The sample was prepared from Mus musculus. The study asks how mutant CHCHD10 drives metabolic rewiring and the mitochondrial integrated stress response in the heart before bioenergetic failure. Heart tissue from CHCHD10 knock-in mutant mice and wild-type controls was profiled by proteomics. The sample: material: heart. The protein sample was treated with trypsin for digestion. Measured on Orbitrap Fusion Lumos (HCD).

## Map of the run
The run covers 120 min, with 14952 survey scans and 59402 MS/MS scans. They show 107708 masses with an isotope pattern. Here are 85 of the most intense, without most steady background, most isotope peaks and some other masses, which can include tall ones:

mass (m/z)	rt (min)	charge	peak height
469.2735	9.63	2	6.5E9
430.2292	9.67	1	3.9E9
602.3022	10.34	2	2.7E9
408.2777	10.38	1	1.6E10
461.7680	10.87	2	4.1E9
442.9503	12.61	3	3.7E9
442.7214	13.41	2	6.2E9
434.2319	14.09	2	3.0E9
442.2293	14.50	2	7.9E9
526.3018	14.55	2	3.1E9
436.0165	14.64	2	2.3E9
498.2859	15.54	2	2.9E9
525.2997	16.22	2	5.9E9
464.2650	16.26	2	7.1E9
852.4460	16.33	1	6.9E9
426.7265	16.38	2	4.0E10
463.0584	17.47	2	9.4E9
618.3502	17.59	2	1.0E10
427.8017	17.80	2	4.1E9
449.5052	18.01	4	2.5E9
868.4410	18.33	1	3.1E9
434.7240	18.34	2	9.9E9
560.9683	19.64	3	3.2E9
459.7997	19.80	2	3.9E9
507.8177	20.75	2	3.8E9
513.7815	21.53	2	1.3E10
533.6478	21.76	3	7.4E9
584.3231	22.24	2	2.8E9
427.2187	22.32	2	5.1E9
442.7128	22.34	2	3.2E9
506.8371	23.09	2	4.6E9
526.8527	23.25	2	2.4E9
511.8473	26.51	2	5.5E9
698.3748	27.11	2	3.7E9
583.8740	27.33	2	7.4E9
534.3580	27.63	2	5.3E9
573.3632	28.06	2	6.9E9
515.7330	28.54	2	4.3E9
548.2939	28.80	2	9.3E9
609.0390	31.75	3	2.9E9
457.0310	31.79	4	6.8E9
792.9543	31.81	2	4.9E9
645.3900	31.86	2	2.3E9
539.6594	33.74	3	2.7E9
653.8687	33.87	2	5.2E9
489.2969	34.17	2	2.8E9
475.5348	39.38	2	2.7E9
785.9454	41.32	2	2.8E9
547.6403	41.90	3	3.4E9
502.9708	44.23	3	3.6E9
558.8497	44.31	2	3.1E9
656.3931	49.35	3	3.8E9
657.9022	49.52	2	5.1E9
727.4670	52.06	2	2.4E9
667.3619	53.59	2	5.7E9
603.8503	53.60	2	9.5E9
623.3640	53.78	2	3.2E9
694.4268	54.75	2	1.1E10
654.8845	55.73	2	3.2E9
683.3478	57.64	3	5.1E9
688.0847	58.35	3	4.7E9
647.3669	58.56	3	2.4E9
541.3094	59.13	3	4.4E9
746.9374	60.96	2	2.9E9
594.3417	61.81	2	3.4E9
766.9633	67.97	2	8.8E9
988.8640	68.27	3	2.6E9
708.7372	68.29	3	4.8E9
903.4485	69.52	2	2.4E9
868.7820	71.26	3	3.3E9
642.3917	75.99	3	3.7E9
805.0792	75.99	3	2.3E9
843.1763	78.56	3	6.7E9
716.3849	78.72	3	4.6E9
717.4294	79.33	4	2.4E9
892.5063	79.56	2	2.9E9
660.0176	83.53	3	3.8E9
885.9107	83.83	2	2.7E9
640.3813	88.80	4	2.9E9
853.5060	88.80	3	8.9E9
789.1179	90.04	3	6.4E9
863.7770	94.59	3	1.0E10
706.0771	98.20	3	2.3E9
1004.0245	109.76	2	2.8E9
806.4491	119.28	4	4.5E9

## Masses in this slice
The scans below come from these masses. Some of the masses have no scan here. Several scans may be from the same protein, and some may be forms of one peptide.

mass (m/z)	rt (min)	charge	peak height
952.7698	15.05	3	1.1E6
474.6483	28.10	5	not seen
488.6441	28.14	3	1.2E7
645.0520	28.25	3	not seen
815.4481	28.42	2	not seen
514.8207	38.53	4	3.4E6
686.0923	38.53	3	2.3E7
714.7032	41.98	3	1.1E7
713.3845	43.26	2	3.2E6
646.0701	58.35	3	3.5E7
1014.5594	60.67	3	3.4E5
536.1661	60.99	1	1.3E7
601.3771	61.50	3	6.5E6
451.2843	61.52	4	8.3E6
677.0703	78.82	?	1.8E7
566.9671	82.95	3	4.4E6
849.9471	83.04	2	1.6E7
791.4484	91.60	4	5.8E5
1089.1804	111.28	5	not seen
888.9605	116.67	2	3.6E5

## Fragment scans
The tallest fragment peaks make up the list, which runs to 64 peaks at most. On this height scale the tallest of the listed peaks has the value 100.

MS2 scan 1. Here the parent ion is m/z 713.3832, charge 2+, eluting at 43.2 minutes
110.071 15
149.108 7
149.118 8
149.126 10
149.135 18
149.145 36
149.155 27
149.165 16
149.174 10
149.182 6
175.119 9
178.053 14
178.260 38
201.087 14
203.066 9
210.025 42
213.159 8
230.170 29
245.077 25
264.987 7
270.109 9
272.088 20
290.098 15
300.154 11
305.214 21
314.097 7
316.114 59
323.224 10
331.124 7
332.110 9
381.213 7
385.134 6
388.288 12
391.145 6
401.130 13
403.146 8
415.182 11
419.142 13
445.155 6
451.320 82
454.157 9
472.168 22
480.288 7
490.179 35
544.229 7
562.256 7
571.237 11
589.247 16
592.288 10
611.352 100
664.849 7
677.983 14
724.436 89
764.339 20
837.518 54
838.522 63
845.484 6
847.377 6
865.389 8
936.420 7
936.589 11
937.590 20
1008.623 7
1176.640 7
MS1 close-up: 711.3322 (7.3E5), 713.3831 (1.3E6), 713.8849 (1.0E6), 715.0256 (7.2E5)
Top candidate: SSDEAVILC(cam)K(tmtpro), probability 99%
What each peak is:
ion	m/z
b3-H2O	272.088
b3	290.098
EAV internal	300.154
cleaved tag	305.214
SDE-H2O internal	314.097
DEA internal	316.114
SDE internal	332.110
a4	391.145
b4-H2O	401.130
SDEA internal	403.146
DEAV internal	415.182
b4	419.142
y1	451.320
b5-H2O	472.168
b5	490.179
b6-H2O	571.237
b6	589.247
y2	611.352
y3	724.436
y4	837.518
y5	936.589

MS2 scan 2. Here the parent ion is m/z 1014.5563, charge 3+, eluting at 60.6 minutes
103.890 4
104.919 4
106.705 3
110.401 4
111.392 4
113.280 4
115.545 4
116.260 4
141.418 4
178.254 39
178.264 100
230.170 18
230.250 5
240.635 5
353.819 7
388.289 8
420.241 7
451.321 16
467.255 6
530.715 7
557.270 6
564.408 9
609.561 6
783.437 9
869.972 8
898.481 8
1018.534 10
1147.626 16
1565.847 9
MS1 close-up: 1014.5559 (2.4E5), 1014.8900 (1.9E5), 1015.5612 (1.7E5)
Top candidate: (tmtpro)-DLAGELDK(tmtpro)DETVPENDQIK(tmtpro), probability 90%
What each peak is:
ion	m/z
b1	420.241
y1	451.321
y2	564.408
b9^2	783.437
b11^2	898.481
b7	1018.534
y7	1147.626

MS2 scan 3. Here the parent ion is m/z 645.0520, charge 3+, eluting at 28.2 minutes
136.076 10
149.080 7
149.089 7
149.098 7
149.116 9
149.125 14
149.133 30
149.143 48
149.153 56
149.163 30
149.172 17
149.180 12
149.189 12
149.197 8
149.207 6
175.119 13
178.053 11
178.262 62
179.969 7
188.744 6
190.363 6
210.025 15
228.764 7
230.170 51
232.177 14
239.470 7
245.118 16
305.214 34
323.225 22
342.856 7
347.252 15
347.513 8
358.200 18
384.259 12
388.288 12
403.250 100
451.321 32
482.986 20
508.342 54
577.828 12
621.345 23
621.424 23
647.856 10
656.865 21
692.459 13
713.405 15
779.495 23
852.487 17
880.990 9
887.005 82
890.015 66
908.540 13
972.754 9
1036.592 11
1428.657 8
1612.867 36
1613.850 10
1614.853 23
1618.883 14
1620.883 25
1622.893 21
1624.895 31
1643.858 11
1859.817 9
Top candidate: (tmtpro)-C(cam)K(tmtpro)QESALGK(tmtpro), probability 99%
What each peak is:
ion	m/z
cleaved tag	305.214
y1	451.321
y2	508.342
b4^2	577.828
b5^2	621.345
y3	621.424
b6-H2O^2	647.856
b6^2	656.865
y4	692.459
b7^2	713.405
y5	779.495
y6	908.540
y7	1036.592

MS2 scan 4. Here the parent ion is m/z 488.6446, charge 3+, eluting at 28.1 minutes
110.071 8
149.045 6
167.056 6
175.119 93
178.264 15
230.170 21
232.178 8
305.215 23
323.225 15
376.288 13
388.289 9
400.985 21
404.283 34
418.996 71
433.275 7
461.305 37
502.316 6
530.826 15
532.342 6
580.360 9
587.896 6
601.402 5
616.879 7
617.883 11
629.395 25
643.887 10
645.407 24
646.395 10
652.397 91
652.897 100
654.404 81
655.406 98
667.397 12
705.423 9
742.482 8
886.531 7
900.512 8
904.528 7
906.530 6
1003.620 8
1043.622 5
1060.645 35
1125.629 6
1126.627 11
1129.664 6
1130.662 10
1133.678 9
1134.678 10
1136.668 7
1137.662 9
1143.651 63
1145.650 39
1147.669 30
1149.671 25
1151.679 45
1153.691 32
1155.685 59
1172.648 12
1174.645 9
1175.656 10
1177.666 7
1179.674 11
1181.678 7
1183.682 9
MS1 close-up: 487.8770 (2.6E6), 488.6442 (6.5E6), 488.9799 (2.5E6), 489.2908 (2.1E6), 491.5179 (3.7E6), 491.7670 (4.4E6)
Top candidate: (tmtpro)-VGPAIK(tmtpro)DR, probability 99%
What each peak is:
ion	m/z
y1	175.119
cleaved tag	305.215
a1	376.288
b1	404.283
b2	461.305
y6^2	502.316
y7^2	530.826
b6^2	587.896
a4	601.402
b4	629.395
b7^2	645.407
y3-NH3	705.423
b5	742.482
y6	1003.620
y7-NH3	1043.622
y7	1060.645

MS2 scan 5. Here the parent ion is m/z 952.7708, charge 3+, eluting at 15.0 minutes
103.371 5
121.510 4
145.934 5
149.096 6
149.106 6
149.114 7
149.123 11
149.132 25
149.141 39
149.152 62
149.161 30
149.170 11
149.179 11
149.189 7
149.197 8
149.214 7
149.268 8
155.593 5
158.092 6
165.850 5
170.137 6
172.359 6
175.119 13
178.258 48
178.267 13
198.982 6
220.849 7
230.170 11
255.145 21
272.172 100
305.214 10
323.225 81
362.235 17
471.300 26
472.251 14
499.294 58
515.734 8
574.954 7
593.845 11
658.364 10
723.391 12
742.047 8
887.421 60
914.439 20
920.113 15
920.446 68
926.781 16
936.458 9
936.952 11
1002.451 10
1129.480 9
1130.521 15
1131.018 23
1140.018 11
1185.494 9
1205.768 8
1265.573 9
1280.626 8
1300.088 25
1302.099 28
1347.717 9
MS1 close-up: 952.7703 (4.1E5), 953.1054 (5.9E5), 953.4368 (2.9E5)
Top candidate: unassigned

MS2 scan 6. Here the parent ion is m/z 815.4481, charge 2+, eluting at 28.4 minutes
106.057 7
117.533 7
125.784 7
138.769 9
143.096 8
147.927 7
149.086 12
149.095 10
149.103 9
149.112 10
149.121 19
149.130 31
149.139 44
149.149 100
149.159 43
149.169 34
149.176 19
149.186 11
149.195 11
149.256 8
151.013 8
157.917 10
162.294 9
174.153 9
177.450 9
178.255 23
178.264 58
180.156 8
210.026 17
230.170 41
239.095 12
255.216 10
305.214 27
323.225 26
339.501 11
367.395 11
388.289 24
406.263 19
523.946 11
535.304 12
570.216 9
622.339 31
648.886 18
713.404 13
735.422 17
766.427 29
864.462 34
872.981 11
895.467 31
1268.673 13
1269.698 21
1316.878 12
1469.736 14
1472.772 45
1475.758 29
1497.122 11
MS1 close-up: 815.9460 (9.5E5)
Top candidate: (tmtpro)-TESIEK(tmtpro)EGE, probability 99%
What each peak is:
ion	m/z
cleaved tag	305.214
b1	406.263
b2	535.304
b3	622.339
b6^2	648.886
b7^2	713.404
b4	735.422
y4	766.427
b5	864.462
y5	895.467

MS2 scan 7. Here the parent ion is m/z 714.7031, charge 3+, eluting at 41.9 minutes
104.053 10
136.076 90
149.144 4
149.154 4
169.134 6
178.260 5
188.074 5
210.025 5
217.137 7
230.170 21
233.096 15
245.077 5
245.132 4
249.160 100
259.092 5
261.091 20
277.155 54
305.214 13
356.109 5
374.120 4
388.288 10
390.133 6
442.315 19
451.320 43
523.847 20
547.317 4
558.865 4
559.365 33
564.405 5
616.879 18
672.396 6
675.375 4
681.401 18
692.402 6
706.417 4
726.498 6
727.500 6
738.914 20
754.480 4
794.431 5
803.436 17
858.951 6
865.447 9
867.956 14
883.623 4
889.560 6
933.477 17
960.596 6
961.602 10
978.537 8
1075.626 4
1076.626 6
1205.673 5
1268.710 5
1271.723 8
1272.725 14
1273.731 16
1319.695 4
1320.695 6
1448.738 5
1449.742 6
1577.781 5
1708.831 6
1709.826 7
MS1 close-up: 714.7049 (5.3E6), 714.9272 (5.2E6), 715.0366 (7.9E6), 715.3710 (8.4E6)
Top candidate: YLMEEDEDAYK(tmtpro)K(tmtpro), probability 99%
What each peak is:
ion	m/z
imm M	104.053
imm Y	136.076
LM-CO internal	217.137
ME-CO internal	233.096
ED internal	245.077
LM internal	245.132
a2	249.160
EE internal	259.092
ME internal	261.091
b2	277.155
cleaved tag	305.214
EED-H2O internal	356.109
EED internal	374.120
MEE internal	390.133
y2^2	442.315
y1	451.320
y3^2	523.847
y4^2	559.365
y5^2	616.879
y6-H2O^2	672.396
y6^2	681.401
y7^2	738.914
y8-H2O^2	794.431
y8^2	803.436
y9-H2O^2	858.951
y9^2	867.956
y2	883.623
y10^2	933.477

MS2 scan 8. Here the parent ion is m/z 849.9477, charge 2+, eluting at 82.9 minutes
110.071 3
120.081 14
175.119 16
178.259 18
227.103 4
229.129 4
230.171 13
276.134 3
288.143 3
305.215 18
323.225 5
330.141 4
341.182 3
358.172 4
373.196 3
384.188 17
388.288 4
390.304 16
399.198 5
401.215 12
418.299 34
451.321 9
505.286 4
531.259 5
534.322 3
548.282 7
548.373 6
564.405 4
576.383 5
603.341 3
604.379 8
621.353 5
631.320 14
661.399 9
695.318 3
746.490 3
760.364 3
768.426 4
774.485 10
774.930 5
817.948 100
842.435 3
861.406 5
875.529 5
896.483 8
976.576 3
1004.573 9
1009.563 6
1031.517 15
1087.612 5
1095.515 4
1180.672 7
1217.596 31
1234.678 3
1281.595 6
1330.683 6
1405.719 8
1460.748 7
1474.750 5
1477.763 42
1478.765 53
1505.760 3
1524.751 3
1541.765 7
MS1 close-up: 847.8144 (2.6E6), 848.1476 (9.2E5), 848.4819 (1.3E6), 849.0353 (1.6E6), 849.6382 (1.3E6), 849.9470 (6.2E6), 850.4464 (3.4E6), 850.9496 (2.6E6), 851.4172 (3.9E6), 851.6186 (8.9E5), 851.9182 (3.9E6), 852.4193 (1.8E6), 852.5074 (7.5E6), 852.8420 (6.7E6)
Top candidate: (tmtpro)-LWGLTEM(ox)FPER, probability 99%
What each peak is:
ion	m/z
imm F	120.081
y1	175.119
cleaved tag	305.215
y3-NH3	384.188
a1	390.304
y3	401.215
b1	418.299
y4-NH3	531.259
y4	548.282
a2	576.383
b2	604.379
y5-CH4SO	631.320
b3	661.399
y5	695.318
a4	746.490
y6-CH4SO	760.364
b4	774.485
parent-CH4SO^2	817.948
y7-CH4SO	861.406
b5	875.529
a6	976.576
b6	1004.573
y9-CH4SO	1031.517
b7-CH4SO	1087.612
y9	1095.515
y10-CH4SO	1217.596
b8-CH4SO	1234.678
y10	1281.595

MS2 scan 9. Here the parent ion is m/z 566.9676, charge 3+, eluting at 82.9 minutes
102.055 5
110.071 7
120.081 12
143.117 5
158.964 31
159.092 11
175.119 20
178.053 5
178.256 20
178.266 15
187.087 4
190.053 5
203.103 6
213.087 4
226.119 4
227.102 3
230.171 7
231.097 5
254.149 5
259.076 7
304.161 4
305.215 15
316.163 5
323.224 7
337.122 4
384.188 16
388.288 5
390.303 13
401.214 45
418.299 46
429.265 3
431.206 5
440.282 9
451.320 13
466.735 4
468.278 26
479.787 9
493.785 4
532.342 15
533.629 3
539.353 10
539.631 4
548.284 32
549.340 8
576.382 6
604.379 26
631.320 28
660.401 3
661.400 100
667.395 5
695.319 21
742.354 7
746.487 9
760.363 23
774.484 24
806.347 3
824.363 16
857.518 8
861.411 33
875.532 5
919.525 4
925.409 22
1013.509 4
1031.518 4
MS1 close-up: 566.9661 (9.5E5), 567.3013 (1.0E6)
Same neutral mass as scan 8, at another charge and at about the same time. Recurring here: scan 8's b2, b3, b4, b5, y1, y3, y4 and y5.
Top candidate: (tmtpro)-LWGLTEM(ox)FPER, probability 99%
What each peak is:
ion	m/z
imm E	102.055
imm F	120.081
imm W	159.092
y1	175.119
TE-CO internal	203.103
TE-H2O internal	213.087
PE internal	227.102
TE internal	231.097
y2	304.161
cleaved tag	305.215
y3-NH3	384.188
a1	390.303
y3	401.214
b1	418.299
y4	548.284
a2	576.382
b2	604.379
y5-CH4SO	631.320
b3	661.400
y5	695.319
a4	746.487
y6-CH4SO	760.363
b4	774.484
y6-H2O	806.347
y6	824.363
b5-H2O	857.518
y7-CH4SO	861.411
b5	875.532
y7	925.409
y9-CH4SO	1031.518

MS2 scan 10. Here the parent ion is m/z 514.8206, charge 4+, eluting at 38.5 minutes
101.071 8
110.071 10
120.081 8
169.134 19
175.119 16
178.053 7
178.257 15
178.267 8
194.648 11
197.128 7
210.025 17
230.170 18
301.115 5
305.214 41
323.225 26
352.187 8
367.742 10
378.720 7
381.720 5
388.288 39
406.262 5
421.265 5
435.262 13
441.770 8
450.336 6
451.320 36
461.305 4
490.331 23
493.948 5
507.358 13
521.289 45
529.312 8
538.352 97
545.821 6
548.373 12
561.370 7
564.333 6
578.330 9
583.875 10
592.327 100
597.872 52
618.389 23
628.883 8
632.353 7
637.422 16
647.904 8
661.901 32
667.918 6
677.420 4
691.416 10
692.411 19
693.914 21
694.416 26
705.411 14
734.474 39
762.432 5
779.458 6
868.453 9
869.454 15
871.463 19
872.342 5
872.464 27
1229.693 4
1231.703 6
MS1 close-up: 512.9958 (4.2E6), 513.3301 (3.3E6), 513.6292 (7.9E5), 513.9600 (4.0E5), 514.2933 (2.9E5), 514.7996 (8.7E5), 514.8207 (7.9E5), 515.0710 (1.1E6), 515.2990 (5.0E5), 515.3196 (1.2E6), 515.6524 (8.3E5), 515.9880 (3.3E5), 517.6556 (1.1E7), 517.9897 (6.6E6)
Top candidate: (tmtpro)-TDALGK(tmtpro)QPVSK(tmtpro), probability 99%
What each peak is:
ion	m/z
imm Q	101.071
PV-CO internal	169.134
PV internal	197.128
cleaved tag	305.214
y4^2	367.742
b1	406.262
y1	451.320
GK(tmtpro) internal	490.331
b2	521.289
y2	538.352
K(tmtpro)Q internal	561.370
a3	564.333
b3	592.327
b6^2	597.872
GK(tmtpro)Q internal	618.389
y3	637.422
b7^2	661.901
y7-NH3^2	667.918
a4	677.420
b4	705.411
y4	734.474
b5	762.432

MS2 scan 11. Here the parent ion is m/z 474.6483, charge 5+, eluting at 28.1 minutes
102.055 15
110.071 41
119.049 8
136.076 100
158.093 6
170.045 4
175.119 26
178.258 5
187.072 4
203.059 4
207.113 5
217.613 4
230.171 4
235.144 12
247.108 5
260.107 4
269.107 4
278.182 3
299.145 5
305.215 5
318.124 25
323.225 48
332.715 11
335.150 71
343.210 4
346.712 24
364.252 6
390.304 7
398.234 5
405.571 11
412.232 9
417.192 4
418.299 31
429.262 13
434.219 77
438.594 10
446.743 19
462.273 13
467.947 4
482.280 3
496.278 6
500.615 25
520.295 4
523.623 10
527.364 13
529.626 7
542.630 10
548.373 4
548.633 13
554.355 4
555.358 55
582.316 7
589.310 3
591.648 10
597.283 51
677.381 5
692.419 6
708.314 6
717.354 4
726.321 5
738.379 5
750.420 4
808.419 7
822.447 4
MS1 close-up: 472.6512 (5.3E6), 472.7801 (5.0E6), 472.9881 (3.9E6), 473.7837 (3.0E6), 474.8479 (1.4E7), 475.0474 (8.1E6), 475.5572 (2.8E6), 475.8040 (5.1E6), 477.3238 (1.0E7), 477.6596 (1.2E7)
Top candidate: no confident match

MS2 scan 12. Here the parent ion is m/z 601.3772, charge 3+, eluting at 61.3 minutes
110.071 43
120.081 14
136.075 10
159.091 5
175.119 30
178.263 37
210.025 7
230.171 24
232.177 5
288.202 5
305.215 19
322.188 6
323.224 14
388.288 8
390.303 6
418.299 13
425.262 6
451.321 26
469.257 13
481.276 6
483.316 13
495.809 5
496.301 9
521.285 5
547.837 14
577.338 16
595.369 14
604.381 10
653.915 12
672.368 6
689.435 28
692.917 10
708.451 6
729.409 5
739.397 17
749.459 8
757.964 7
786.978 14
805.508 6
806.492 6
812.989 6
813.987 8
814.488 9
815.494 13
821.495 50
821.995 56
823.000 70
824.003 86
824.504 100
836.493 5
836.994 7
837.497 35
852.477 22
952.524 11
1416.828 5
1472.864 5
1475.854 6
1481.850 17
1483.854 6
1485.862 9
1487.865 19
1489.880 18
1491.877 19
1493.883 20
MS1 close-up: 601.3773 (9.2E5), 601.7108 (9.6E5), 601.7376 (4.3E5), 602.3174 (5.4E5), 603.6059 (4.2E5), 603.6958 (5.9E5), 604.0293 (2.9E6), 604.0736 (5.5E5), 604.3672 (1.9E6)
Top candidate: (tmtpro)-LK(tmtpro)DEIVAHLR, probability 99%
What each peak is:
ion	m/z
imm H	110.071
y1	175.119
y2	288.202
cleaved tag	305.215
AHL internal	322.188
a1	390.303
b1	418.299
y3	425.262
b3^2	483.316
y4	496.301
b4^2	547.837
y5	595.369
b5^2	604.381
b6^2	653.915
b7^2	689.435
y9^2	692.917
y6	708.451
b8^2	757.964
b9-H2O^2	805.508
y7	837.497
y8	952.524

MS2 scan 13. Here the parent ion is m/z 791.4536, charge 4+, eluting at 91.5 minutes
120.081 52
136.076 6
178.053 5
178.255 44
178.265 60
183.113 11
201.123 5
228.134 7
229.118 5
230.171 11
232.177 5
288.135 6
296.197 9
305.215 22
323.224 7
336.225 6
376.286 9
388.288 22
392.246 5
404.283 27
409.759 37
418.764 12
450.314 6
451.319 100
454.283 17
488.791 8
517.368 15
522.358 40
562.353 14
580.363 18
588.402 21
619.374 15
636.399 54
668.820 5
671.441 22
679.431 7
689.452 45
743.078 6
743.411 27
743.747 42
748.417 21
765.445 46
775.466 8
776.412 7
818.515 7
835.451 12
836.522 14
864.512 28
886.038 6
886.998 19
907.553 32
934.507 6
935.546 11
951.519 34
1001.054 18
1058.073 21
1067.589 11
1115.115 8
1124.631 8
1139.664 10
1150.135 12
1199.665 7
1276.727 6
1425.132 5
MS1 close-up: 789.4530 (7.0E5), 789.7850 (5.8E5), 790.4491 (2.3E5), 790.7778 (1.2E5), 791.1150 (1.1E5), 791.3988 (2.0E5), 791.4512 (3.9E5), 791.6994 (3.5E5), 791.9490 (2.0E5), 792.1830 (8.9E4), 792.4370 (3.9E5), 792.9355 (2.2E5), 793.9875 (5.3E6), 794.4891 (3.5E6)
Top candidate: (tmtpro)-VIATFAC(cam)SGEK(tmtpro)EVNLAVENAK(tmtpro), probability 90%
What each peak is:
ion	m/z
imm F	120.081
EV-CO internal	201.123
NL internal	228.134
EV internal	229.118
cleaved tag	305.215
a1	376.286
b1	404.283
y1	451.319
b2	517.368
y2	522.358
EK(tmtpro) internal	562.353
b3	588.402
y3-NH3	619.374
y3	636.399
b4-H2O	671.441
b4	689.452
y4-NH3	748.417
y4	765.445
K(tmtpro)EVN internal	775.466
b5-H2O	818.515
b5	836.522
y5	864.512
b11^2	886.998
b6	907.553
y6	935.546
b12^2	951.519
b13^2	1001.054
b14^2	1058.073
b7	1067.589
b16^2	1150.135
b17^2	1199.665

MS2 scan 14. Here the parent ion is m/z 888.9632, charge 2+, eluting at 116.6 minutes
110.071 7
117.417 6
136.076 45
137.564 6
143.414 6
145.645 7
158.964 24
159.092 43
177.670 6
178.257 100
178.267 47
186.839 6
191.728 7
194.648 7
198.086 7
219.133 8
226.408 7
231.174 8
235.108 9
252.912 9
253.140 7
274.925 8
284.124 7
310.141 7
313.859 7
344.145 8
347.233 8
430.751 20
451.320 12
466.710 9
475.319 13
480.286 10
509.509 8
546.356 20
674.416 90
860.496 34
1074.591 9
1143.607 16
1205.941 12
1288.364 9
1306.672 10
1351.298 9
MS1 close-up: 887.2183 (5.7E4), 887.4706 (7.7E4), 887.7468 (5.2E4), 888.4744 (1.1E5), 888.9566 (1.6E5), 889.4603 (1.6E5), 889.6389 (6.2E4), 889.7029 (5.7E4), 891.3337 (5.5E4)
Top candidate: (tmtpro)-GLAQWVDSYYASL, probability 99%
What each peak is:
ion	m/z
imm Y	136.076
imm W	159.092
y2	219.133
YA internal	235.108
b2	475.319
b3	546.356
b4	674.416
b5	860.496
b7	1074.591
b8-H2O	1143.607
b9-H2O	1306.672

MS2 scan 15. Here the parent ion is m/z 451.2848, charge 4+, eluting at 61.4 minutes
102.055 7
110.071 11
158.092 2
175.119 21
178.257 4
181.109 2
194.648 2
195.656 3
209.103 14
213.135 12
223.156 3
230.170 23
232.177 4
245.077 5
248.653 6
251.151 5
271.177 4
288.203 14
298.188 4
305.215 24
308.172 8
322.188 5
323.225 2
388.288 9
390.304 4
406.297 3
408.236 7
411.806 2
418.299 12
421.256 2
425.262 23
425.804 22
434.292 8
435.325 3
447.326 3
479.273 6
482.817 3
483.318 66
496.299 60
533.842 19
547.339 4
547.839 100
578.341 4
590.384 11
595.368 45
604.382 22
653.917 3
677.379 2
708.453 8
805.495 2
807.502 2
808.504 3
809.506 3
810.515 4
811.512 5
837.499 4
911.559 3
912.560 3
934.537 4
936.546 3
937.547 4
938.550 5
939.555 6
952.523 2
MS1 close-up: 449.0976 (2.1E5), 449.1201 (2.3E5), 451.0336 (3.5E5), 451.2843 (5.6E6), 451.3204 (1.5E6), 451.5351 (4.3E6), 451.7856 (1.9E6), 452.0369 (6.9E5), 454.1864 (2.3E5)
Same neutral mass as scan 12, in a different charge state and at about the same time. Recurring here: scan 12's y1, y2, y3, y4, y5, y6, y7 and y8.
Top candidate: (tmtpro)-LK(tmtpro)DEIVAHLR, probability 99%
What each peak is:
ion	m/z
imm E	102.055
imm H	110.071
y1-NH3	158.092
y1	175.119
AH-CO internal	181.109
AH internal	209.103
y3^2	213.135
HL-CO internal	223.156
DE internal	245.077
y4^2	248.653
HL internal	251.151
y2-NH3	271.177
y2	288.203
y5^2	298.188
cleaved tag	305.215
VAH internal	308.172
AHL internal	322.188
a1	390.304
y3-NH3	408.236
b1	418.299
IVAH internal	421.256
y3	425.262
b2^2	425.804
y4-NH3	479.273
b3^2	483.318
y4	496.299
b4^2	547.839
y5-NH3	578.341
y5	595.368
b5^2	604.382
b6^2	653.917
K(tmtpro)DE internal	677.379
y6	708.453
b9-H2O^2	805.495
y7	837.499
y8	952.523

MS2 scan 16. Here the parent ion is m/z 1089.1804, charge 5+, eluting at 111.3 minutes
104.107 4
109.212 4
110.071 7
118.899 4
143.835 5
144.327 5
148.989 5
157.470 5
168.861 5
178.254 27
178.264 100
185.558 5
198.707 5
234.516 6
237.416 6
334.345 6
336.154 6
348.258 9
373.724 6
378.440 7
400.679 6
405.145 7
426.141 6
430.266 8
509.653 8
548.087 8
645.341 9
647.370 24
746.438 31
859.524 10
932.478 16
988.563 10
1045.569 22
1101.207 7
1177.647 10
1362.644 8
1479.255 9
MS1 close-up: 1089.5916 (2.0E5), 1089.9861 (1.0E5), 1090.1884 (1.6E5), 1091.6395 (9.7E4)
Top candidate: none found

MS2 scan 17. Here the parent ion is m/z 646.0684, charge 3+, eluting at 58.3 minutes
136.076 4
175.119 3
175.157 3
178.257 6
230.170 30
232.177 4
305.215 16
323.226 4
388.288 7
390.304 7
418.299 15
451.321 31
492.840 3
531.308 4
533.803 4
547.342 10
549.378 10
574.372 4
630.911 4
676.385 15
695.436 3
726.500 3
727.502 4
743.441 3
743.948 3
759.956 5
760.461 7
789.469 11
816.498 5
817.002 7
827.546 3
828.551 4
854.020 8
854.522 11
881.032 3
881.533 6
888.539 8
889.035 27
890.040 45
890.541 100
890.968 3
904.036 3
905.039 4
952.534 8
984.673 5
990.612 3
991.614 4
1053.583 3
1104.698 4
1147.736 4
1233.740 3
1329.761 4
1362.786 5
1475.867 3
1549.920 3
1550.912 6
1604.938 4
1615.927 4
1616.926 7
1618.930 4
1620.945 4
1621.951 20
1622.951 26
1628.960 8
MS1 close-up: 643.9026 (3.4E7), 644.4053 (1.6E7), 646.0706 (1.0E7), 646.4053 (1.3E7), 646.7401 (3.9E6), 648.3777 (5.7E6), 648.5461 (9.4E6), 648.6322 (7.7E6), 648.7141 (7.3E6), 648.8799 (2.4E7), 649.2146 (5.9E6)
Top candidate: (tmtpro)-LEELYTK(tmtpro)K(tmtpro), probability 99%
What each peak is:
ion	m/z
imm Y	136.076
cleaved tag	305.215
a1	390.304
b1	418.299
y1	451.321
y3^2	492.840
b2	547.342
y4^2	574.372
y5^2	630.911
b3	676.385
y6^2	695.436
b7^2	743.441
b7^2 isotope	743.948
y7^2	759.956
y7^2 isotope	760.461
b4	789.469
b5	952.534
y3	984.673
b6	1053.583
y4	1147.736

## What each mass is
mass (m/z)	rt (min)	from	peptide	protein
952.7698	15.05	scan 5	not assigned	-
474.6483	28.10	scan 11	not assigned	-
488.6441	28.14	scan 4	(tmtpro)-VGPAIK(tmtpro)DR	Akap1
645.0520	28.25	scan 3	(tmtpro)-C(cam)K(tmtpro)QESALGK(tmtpro)	Akap1
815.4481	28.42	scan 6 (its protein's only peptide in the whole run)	(tmtpro)-TESIEK(tmtpro)EGE	Hmgn3 (rests on one peptide)
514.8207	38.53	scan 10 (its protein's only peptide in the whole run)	(tmtpro)-TDALGK(tmtpro)QPVSK(tmtpro)	Atpaf1 (rests on one peptide)
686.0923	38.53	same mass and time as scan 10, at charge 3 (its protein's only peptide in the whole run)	(tmtpro)-TDALGK(tmtpro)QPVSK(tmtpro)	Atpaf1 (rests on one peptide)
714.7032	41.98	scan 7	YLMEEDEDAYK(tmtpro)K(tmtpro)	Rpl5
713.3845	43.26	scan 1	SSDEAVILC(cam)K(tmtpro)	Psmd13
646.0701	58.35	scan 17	(tmtpro)-LEELYTK(tmtpro)K(tmtpro)	Psmd13
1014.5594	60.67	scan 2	(tmtpro)-DLAGELDK(tmtpro)DETVPENDQIK(tmtpro)	Akap1
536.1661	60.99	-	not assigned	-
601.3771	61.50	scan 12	(tmtpro)-LK(tmtpro)DEIVAHLR	Ndufaf1
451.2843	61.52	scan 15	(tmtpro)-LK(tmtpro)DEIVAHLR	Ndufaf1
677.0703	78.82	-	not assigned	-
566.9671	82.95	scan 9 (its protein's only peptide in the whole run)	(tmtpro)-LWGLTEM(ox)FPER	Tomm22 (rests on one peptide)
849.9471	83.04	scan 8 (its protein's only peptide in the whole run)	(tmtpro)-LWGLTEM(ox)FPER	Tomm22 (rests on one peptide)
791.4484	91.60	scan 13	(tmtpro)-VIATFAC(cam)SGEK(tmtpro)EVNLAVENAK(tmtpro)	Aldh9a1
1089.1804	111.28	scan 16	not assigned	-
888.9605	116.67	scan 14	(tmtpro)-GLAQWVDSYYASL	Akap1

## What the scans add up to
- Scans 1 and 17: 2 peptides of 26S proteasome non-ATPase regulatory subunit 13 (Psmd13, Q9WVJ2). These scans cover residues 25-32 and 106-115 of its 376 residues.
- Scans 2, 3, 4 and 14: 4 peptides of A-kinase anchor protein 1, mitochondrial (Akap1, O08715). These scans cover residues 45-52, 160-168, 289-307 and 845-857 of its 857 residues.